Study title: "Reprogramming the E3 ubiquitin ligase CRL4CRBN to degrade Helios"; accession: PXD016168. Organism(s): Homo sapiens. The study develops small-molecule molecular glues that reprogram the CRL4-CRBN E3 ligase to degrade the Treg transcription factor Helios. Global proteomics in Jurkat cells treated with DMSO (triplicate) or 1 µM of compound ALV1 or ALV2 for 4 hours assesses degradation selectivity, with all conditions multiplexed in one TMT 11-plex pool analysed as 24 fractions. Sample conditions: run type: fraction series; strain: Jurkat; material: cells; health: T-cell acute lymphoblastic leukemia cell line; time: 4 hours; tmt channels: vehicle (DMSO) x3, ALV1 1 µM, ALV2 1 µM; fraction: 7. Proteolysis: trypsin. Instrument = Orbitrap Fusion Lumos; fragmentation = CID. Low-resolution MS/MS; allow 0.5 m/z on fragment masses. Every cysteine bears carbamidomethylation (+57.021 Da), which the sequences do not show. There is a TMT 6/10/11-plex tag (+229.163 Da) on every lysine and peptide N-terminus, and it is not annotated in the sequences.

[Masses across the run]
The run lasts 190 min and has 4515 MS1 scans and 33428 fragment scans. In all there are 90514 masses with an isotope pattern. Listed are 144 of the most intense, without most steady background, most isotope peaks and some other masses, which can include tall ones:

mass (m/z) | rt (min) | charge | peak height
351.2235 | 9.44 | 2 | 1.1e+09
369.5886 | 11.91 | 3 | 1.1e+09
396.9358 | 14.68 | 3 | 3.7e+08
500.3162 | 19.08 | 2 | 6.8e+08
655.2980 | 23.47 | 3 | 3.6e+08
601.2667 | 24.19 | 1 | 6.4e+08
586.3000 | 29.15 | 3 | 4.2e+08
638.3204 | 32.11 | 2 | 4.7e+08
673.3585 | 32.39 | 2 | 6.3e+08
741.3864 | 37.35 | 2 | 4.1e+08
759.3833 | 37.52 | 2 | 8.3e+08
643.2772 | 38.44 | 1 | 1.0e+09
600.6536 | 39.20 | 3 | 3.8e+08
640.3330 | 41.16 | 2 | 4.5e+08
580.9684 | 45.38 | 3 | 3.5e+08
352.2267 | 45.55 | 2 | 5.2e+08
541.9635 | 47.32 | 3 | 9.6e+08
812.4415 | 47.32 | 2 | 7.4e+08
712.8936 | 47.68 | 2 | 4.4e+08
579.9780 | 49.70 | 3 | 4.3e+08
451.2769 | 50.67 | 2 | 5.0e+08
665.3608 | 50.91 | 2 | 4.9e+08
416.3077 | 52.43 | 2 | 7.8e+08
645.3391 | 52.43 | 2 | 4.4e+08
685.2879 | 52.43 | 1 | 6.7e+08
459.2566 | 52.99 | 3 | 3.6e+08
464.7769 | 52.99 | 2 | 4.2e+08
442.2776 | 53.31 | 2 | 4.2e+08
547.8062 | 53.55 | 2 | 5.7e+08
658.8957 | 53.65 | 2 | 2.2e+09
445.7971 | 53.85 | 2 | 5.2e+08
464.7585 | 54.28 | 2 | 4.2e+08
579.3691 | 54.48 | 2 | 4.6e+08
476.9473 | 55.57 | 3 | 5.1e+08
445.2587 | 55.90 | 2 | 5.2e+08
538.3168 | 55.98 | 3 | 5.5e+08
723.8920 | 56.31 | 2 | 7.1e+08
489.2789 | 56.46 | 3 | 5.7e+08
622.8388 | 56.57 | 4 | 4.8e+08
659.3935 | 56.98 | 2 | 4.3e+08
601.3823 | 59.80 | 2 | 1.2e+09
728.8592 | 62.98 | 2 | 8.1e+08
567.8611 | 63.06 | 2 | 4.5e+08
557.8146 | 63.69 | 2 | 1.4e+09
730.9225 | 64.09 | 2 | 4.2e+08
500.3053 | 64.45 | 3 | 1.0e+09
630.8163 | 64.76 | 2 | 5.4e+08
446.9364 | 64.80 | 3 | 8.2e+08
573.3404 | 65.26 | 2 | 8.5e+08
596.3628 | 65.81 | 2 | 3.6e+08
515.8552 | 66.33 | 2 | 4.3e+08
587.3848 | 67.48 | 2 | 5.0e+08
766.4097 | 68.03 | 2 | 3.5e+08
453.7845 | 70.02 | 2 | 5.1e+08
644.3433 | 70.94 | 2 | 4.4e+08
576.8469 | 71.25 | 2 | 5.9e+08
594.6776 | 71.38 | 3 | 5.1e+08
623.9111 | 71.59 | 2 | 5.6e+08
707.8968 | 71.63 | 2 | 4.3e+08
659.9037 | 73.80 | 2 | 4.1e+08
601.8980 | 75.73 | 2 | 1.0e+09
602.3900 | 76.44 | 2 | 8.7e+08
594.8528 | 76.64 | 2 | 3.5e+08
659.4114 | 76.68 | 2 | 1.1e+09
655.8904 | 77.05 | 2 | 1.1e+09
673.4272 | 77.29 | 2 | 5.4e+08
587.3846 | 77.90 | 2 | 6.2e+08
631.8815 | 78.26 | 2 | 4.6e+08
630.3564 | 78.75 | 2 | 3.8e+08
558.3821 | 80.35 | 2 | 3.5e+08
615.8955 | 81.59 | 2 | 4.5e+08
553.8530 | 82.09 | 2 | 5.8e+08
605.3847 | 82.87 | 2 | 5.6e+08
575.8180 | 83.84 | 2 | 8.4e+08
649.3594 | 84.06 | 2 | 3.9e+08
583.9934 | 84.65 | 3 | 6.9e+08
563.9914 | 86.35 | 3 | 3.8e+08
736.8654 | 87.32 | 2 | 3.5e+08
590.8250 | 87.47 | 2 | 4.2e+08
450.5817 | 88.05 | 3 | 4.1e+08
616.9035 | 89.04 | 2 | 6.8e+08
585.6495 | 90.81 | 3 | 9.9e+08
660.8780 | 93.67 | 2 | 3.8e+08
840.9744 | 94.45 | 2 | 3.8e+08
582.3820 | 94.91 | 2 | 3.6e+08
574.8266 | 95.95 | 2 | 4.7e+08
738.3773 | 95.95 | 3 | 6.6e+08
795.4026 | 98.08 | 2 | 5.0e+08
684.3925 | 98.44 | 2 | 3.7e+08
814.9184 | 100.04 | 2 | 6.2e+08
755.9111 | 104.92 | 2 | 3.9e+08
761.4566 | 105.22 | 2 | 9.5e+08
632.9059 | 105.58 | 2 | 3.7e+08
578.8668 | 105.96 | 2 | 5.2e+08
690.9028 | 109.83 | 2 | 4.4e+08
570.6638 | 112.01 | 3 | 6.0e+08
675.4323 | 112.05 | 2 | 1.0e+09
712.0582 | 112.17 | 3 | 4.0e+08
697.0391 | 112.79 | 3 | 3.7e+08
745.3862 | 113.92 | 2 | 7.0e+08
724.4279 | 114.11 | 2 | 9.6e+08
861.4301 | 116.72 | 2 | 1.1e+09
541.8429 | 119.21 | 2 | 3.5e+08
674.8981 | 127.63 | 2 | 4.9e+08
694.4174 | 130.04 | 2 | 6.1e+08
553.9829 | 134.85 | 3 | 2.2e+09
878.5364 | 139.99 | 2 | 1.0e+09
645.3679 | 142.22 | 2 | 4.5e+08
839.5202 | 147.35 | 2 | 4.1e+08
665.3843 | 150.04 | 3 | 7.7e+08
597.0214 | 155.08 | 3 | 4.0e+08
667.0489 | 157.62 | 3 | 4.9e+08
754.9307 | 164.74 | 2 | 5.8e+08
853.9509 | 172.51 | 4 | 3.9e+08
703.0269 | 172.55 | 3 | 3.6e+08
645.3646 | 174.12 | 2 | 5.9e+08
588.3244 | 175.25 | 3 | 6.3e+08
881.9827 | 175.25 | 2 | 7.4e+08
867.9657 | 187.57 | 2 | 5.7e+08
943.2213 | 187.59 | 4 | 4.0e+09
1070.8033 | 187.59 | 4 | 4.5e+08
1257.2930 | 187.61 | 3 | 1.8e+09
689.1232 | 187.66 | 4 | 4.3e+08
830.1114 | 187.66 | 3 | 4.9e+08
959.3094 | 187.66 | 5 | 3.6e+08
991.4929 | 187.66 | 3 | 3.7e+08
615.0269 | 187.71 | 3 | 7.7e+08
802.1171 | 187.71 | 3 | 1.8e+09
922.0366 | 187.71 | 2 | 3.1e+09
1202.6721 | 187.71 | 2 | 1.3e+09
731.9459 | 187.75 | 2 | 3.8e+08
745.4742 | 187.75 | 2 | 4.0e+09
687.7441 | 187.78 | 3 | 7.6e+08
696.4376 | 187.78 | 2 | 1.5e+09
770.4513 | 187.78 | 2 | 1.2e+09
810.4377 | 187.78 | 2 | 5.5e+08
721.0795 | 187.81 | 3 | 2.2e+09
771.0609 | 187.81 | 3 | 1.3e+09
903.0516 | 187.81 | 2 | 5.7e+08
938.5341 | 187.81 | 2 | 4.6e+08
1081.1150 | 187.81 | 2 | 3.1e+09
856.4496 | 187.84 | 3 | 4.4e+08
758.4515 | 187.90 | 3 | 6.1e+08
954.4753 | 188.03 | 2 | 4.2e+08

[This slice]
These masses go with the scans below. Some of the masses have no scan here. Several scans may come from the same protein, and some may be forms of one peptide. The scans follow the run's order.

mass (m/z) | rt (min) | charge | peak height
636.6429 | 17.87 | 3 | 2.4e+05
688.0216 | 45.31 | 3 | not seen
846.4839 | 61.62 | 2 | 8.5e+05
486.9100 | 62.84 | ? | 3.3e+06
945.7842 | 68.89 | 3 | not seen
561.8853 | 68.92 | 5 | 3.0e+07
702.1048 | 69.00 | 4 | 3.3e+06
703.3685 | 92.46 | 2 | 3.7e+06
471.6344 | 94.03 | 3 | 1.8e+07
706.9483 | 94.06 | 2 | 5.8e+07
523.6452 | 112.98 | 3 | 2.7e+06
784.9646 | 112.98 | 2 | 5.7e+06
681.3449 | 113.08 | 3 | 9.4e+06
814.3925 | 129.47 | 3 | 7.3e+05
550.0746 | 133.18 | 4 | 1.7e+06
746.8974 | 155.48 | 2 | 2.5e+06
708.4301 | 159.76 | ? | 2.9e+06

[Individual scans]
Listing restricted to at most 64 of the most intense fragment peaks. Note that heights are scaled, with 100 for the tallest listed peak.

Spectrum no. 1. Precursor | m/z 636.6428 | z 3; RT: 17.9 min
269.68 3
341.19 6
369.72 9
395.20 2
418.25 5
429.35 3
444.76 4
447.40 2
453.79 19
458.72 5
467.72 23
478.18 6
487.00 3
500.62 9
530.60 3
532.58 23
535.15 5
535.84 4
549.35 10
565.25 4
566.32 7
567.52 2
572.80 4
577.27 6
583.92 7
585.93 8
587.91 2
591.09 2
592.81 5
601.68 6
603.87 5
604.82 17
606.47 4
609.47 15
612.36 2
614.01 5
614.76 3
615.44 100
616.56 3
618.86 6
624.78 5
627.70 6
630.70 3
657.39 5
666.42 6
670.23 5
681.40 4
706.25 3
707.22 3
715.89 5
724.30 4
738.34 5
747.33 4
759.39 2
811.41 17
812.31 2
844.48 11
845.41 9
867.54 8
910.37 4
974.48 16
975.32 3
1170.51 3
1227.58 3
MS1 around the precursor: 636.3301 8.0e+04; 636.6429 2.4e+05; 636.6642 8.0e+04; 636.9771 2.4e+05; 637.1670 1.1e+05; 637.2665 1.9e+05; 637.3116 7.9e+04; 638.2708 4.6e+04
Likeliest peptide: QAHDGPVYSM(ox)VSTDR (prob. 0.99)
From: THO complex subunit 6 (THOC6, Q86W42)
Labelled peaks: 341.19 b4^2 | 369.72 b5^2 | 418.25 b6^2 | 429.35 b2 | 467.72 b7^2 | 478.18 y4 | 549.35 b8^2 or b3-NH3 | 566.32 b3 | 577.27 y5 | 585.93 y10^2 | 592.81 b9^2 | 666.42 b10^2 | 681.40 b4 | 715.89 b11^2 | 724.30 y6 | 738.34 b5 | 759.39 b12^2 | 811.41 y7 | 812.31 y7 isotope | 867.54 b14^2 | 974.48 y8 | 975.32 y8 isotope | 1170.51 y10 | 1227.58 y11

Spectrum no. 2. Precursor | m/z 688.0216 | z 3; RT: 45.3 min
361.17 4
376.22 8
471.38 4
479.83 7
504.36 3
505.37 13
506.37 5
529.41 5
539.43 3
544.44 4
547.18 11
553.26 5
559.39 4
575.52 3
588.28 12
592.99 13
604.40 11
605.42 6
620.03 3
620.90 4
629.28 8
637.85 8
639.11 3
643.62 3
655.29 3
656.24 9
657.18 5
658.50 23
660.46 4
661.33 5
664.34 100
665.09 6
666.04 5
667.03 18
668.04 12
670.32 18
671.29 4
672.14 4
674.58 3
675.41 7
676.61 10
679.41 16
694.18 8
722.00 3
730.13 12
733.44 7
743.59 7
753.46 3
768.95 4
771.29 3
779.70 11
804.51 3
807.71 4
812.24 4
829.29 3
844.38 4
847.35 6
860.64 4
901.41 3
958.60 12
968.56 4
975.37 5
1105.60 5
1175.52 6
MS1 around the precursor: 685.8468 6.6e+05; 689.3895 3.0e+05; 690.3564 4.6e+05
Likeliest peptide: none found

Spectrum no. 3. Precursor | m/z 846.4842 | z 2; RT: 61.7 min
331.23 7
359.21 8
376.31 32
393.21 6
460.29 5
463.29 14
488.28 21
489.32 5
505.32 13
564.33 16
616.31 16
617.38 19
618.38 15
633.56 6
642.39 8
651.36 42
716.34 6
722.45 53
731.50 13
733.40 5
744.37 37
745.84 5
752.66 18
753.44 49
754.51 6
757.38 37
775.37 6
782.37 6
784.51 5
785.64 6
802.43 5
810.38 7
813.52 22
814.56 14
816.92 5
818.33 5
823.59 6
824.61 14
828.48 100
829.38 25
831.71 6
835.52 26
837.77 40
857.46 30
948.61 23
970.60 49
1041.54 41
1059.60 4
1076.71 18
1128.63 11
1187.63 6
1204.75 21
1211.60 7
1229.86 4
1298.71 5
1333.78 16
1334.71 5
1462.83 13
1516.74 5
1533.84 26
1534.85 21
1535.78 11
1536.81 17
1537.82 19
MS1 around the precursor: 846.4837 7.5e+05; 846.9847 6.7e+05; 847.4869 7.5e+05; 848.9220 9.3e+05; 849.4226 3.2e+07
Likeliest peptide: EEQQLLASTSK (prob. 0.99)
From: BTB/POZ domain-containing adapter for CUL3-mediated RhoA degradation protein 1 (KCTD13, Q8WZ19)
Labelled peaks: 331.23 a1 | 359.21 b1 | 376.31 y1 | 460.29 a2 | 463.29 y2 | 488.28 b2 | 489.32 b2 isotope | 564.33 y3 | 616.31 b3 | 651.36 y4 | 716.34 a4 | 722.45 y5 | 744.37 b4 | 835.52 y6 | 837.77 parent-H2O^2 | 857.46 b5 | 948.61 y7 | 970.60 b6 | 1041.54 b7 | 1059.60 y8-NH3 | 1076.71 y8 | 1128.63 b8 | 1187.63 y9-NH3 | 1204.75 y9 | 1211.60 b9-H2O | 1229.86 b9 | 1298.71 b10-H2O | 1333.78 y10 | 1334.71 y10 isotope

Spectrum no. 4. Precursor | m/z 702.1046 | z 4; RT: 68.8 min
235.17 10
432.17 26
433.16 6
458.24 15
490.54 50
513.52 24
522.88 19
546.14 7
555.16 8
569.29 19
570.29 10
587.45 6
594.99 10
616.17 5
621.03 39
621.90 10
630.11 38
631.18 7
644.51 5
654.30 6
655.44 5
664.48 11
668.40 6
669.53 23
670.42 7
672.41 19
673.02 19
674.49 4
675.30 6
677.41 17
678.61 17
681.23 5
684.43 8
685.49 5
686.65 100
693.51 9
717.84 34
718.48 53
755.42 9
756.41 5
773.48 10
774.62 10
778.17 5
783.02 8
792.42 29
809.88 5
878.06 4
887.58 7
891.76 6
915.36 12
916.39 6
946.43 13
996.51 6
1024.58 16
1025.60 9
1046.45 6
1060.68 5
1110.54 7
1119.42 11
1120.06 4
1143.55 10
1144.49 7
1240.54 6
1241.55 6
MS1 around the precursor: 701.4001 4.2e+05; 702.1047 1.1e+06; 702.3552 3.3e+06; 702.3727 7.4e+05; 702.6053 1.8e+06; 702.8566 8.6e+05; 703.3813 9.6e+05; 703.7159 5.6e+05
Likeliest peptide: TVTIENHPHLPPPPMCSVHPCR (prob. 0.99)
From: Ubiquitin-like-conjugating enzyme ATG3 (ATG3, Q9NT62)
Labelled peaks: 432.17 y3 | 433.16 y3 isotope | 458.24 y7^2 | 490.54 b11^3 | 522.88 b12^3 | 555.16 b13^3 | 569.29 y4 | 594.99 y15^3 | 621.03 y10^2 | 630.11 b9^2 | 644.51 b4 | 668.40 y5 | 669.53 y11^2 | 686.65 b10^2 | 717.84 y12^2 | 755.42 y6 | 756.41 y6 isotope | 773.48 b5 | 774.62 y13^2 or b12-H2O^2 | 792.42 b19^3 | 887.58 b6 | 915.36 y7 | 916.39 y7 isotope | 946.43 b15^2 | 1024.58 b7 | 1025.60 b7 isotope | 1046.45 y8 | 1060.68 b17-H2O^2 | 1119.42 b18^2 | 1143.55 y9 | 1144.49 y9 isotope | 1240.54 y10 | 1241.55 y10 isotope

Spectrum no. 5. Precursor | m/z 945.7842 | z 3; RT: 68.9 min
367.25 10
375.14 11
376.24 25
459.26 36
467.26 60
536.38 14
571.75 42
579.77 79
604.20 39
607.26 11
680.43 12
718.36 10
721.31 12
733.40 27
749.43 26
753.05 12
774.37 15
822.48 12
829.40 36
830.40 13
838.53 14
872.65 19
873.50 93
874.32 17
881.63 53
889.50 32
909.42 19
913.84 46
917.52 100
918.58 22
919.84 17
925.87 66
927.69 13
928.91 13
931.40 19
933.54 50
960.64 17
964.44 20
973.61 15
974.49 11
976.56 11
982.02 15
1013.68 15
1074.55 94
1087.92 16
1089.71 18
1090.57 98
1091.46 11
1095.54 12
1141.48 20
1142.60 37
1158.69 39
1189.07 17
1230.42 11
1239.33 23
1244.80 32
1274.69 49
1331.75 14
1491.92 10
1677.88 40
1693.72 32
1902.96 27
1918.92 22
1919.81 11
Likeliest peptide: TQPSMVSNPGSCSDPQPSPEM(ox)K (prob. 0.75); alternatively TQPSM(ox)VSNPGSCSDPQPSPEMK (prob. 0.10); alternatively something unlisted (prob. 0.15)
From: E3 ubiquitin-protein ligase makorin-2 (MKRN2, Q9H000)
Labelled peaks for the first candidate: 375.14 y4^2 | 376.24 y1 | 459.26 b2 | 467.26 y6^2 | 579.77 y8^2 | 749.43 y4 | 774.37 b5 | 872.65 y14-H2O^2 | 873.50 b6 | 874.32 b6 isotope | 881.63 y14^2 | 933.54 y6 | 960.64 b7 | 982.02 y16^2 | 1074.55 b8 | 1158.69 y8 | 1189.07 y20^2 | 1230.42 b21^2 | 1677.88 b14 | 1902.96 b16

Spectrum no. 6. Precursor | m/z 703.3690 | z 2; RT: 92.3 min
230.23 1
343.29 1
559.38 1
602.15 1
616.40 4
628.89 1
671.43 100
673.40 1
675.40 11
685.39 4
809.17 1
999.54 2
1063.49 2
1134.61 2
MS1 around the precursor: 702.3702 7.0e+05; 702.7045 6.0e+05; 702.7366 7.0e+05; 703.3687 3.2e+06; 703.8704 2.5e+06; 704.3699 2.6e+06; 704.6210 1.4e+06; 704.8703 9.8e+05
Likeliest peptide: IIM(ox)CAWNPR (prob. 0.90)
From: Thymidylate synthase (TYMS, P04818)
Labelled peaks: 343.29 b1 | 616.40 b8^2 | 1134.61 b7

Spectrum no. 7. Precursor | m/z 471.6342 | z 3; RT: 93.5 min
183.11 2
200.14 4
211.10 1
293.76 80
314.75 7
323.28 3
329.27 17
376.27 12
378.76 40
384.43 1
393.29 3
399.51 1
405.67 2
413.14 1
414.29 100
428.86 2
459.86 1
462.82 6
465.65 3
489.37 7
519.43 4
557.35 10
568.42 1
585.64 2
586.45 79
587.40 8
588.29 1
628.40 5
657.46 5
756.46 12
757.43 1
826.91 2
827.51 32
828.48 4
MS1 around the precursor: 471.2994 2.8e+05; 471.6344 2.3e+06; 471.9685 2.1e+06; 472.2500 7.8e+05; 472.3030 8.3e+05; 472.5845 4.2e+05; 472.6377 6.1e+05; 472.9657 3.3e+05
Likeliest peptide: DLVAQAPLK (prob. 0.99)
From: Metastasis-associated protein MTA2 (MTA2, O94776)
Labelled peaks: 293.76 y3^2 | 314.75 b4^2 | 329.27 y4^2 | 376.27 y1 | 378.76 b5^2 | 393.29 y5^2 | 414.29 b6^2 | 462.82 b7^2 | 465.65 parent-H2O^3 | 489.37 y2 | 519.43 b8^2 | 557.35 b3 | 586.45 y3 | 587.40 y3 isotope | 628.40 b4 | 657.46 y4 | 756.46 b5 | 757.43 b5 isotope | 827.51 b6 | 828.48 b6 isotope

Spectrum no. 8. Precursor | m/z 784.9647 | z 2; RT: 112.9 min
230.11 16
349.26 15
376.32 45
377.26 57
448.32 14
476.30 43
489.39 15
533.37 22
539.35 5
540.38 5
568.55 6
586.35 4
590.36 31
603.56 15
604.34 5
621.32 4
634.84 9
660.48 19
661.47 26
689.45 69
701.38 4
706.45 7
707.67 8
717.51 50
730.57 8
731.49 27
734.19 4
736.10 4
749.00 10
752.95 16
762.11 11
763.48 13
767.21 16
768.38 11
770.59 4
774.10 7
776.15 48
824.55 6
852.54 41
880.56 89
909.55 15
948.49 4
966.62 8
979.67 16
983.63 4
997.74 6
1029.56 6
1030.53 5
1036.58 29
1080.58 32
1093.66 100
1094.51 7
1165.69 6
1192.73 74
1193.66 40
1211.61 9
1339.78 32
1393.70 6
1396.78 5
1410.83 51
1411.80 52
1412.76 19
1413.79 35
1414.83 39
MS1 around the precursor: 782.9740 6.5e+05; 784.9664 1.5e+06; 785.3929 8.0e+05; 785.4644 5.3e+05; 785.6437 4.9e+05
Likeliest peptide: FVGGVYGGNIK (prob. 0.99)
From: Pre-mRNA-splicing factor 38A (PRPF38A, Q8NAV1)
Labelled peaks: 349.26 a1 | 376.32 y1 | 377.26 b1 | 448.32 a2 | 476.30 b2 | 489.39 y2 | 533.37 b3 | 586.35 y3-NH3 | 590.36 b4 | 603.56 y3 | 660.48 y4 | 661.47 a5 | 689.45 b5 | 717.51 y5 | 776.15 parent-H2O^2 | 824.55 a6 | 852.54 b6 | 880.56 y6 | 909.55 b7 | 948.49 b8-H2O | 966.62 b8 | 979.67 y7 | 1036.58 y8 | 1080.58 b9 | 1093.66 y9 | 1094.51 y9 isotope | 1165.69 a10 | 1192.73 y10

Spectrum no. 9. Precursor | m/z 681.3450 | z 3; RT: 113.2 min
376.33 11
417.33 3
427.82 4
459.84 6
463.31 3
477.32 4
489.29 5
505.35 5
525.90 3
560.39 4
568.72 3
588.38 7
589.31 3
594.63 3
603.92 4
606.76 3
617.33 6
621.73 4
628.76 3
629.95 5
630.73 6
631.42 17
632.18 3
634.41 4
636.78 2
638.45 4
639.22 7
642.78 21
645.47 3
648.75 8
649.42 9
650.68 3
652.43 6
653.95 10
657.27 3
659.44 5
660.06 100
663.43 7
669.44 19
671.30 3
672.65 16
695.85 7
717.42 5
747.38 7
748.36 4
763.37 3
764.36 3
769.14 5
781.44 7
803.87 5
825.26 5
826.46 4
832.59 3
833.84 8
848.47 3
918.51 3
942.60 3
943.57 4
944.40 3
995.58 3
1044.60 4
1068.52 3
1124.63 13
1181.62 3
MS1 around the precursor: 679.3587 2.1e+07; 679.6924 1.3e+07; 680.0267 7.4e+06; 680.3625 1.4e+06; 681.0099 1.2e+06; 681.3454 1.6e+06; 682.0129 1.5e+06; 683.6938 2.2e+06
Likeliest peptide: ICMLTFEHEM(ox)EK (prob. 0.99)
From: E3 ubiquitin-protein ligase makorin-2 (MKRN2, Q9H000)
Labelled peaks: 376.33 y1 | 505.35 y2 | 631.42 b8^2 | 652.43 y3 | 747.38 b4 | 748.36 b4 isotope | 781.44 y4 | 833.84 b11^2 | 848.47 b5 | 918.51 y5 | 995.58 b6 | 1124.63 b7

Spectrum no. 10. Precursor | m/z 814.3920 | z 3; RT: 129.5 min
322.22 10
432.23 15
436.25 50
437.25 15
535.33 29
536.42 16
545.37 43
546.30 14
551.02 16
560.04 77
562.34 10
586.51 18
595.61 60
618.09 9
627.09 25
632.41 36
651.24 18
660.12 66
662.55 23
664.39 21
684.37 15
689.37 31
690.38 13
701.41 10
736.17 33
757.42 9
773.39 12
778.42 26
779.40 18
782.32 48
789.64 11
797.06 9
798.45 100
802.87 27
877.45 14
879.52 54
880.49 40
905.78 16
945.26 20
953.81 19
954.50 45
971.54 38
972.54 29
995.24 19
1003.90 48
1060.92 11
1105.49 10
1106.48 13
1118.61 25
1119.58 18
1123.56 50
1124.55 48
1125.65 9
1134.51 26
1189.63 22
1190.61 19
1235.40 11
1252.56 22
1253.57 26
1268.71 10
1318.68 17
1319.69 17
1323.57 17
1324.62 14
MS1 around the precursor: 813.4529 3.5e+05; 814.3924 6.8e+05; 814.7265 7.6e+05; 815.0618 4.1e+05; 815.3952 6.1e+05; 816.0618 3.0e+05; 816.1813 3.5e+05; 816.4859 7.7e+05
Likeliest peptide: AMLSGPGQFAENETN(deam)EVNFR (prob. 0.55); alternatively AMLSGPGQFAEN(deam)ETNEVNFR (prob. 0.35)
From: Elongin-C (ELOC, Q15369)
Labelled peaks for the first candidate: 322.22 y2 | 432.23 b2 | 436.25 y3 | 437.25 y3 isotope | 535.33 y4 | 545.37 b3 | 546.30 b3 isotope | 562.34 y9^2 | 586.51 b10-H2O^2 | 595.61 b10^2 | 627.09 y10^2 | 632.41 b4 | 660.12 b11^2 | 662.55 y11^2 | 664.39 y5 | 689.37 b5 | 690.38 b5 isotope | 736.17 y12^2 | 779.40 y6 | 880.49 y7 | 905.78 y16^2 | 971.54 b8 | 972.54 b8 isotope | 1003.90 b17^2 | 1105.49 y9-H2O | 1106.48 y9-NH3 | 1118.61 b9 | 1119.58 b9 isotope | 1123.56 y9 | 1134.51 b19^2 | 1189.63 b10 | 1190.61 b10 isotope | 1252.56 y10 | 1318.68 b11 | 1319.69 b11 isotope | 1323.57 y11 | 1324.62 y11 isotope

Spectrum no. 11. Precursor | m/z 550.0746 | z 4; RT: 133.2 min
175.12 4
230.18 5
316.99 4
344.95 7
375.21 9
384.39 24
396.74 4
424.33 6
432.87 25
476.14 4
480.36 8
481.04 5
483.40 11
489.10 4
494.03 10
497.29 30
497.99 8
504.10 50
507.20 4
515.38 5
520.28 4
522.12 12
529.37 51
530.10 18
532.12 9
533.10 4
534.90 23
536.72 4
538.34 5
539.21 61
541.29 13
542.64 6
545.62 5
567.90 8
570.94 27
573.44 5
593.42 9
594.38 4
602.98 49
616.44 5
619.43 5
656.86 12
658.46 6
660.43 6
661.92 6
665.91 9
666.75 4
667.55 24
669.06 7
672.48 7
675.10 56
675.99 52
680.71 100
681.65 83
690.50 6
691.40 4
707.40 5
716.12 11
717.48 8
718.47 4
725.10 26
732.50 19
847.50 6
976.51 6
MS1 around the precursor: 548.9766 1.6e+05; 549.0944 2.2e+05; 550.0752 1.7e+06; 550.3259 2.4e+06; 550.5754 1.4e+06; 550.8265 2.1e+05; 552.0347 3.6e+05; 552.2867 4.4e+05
Likeliest peptide: YSLRDEFPLLTTKR (prob. 0.99)
From: Thymidylate synthase (TYMS, P04818)
Labelled peaks: 175.12 y1 | 375.21 b4^2 | 432.87 b5^2 | 480.36 b2 | 497.29 b6^2 | 515.38 y2-NH3 | 529.37 y7^2 | 570.94 b7^2 | 593.42 b3 | 594.38 b3 isotope | 602.98 y8^2 | 616.44 y3-NH3 | 619.43 b8^2 | 675.10 b13^3 | 716.12 y10-H2O^2 | 717.48 y4-NH3 | 718.47 y4-NH3 isotope | 725.10 y10^2 | 732.50 b10^2 or b4-NH3 | 976.51 b6-NH3

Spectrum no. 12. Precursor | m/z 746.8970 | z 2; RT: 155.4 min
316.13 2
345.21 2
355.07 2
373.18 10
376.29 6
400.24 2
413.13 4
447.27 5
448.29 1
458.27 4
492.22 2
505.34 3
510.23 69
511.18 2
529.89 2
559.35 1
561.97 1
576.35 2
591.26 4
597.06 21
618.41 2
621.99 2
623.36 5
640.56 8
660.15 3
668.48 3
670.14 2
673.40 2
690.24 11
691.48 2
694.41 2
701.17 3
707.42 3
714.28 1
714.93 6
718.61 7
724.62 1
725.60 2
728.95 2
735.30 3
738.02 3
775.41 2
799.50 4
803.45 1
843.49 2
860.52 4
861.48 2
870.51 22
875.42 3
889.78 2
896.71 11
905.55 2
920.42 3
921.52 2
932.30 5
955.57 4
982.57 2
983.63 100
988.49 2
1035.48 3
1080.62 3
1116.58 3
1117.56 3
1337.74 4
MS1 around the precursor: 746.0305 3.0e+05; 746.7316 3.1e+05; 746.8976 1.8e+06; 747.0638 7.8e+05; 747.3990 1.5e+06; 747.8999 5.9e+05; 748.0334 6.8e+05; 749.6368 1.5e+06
Likeliest peptide: DLPLMALPPCH (prob. 0.99)
From: Thymidylate synthase (TYMS, P04818)
Labelled peaks: 316.13 y2 | 345.21 b1 | 413.13 y3 | 458.27 b2 | 492.22 y4-H2O | 510.23 y4 | 511.18 y4 isotope | 623.36 y5 | 640.56 a4 | 668.48 b4 | 738.02 parent-H2O^2 | 799.50 b5 | 870.51 b6 | 920.42 y8-H2O | 921.52 y8-H2O isotope | 955.57 a7 | 983.63 b7 | 1035.48 y9 | 1080.62 b8 | 1337.74 b10

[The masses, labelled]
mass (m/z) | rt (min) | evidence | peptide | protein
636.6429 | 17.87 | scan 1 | QAHDGPVYSM(ox)VSTDR | THOC6
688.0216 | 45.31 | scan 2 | unlabelled | -
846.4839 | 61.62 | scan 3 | EEQQLLASTSK | KCTD13
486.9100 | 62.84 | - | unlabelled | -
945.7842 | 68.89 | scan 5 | TQPSMVSNPGSCSDPQPSPEM(ox)K (site uncertain) | MKRN2
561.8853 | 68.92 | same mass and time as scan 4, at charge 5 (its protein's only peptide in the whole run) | TVTIENHPHLPPPPMCSVHPCR | ATG3 (rests on one peptide)
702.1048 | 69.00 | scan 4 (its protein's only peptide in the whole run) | TVTIENHPHLPPPPMCSVHPCR | ATG3 (rests on one peptide)
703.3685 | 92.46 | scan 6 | IIM(ox)CAWNPR | TYMS
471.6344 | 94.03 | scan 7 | DLVAQAPLK | MTA2
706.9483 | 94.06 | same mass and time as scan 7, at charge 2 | DLVAQAPLK | MTA2
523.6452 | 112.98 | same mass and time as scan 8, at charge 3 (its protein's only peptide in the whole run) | FVGGVYGGNIK | PRPF38A (rests on one peptide)
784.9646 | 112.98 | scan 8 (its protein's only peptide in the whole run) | FVGGVYGGNIK | PRPF38A (rests on one peptide)
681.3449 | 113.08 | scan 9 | ICMLTFEHEM(ox)EK | MKRN2
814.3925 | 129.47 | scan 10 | AMLSGPGQFAENETN(deam)EVNFR (site uncertain) | ELOC
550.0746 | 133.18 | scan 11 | YSLRDEFPLLTTKR | TYMS
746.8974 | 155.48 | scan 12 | DLPLMALPPCH | TYMS
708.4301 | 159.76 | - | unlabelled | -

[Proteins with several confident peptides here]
- Scans 5 and 9: 2 peptides of E3 ubiquitin-protein ligase makorin-2 (MKRN2, Q9H000). These scans cover residues 122-143 and 215-226 of its 416 residues.
- Scans 6, 11 and 12: 3 peptides of Thymidylate synthase (TYMS, P04818). These scans cover residues 65-78 and 177-196 of its 313 residues.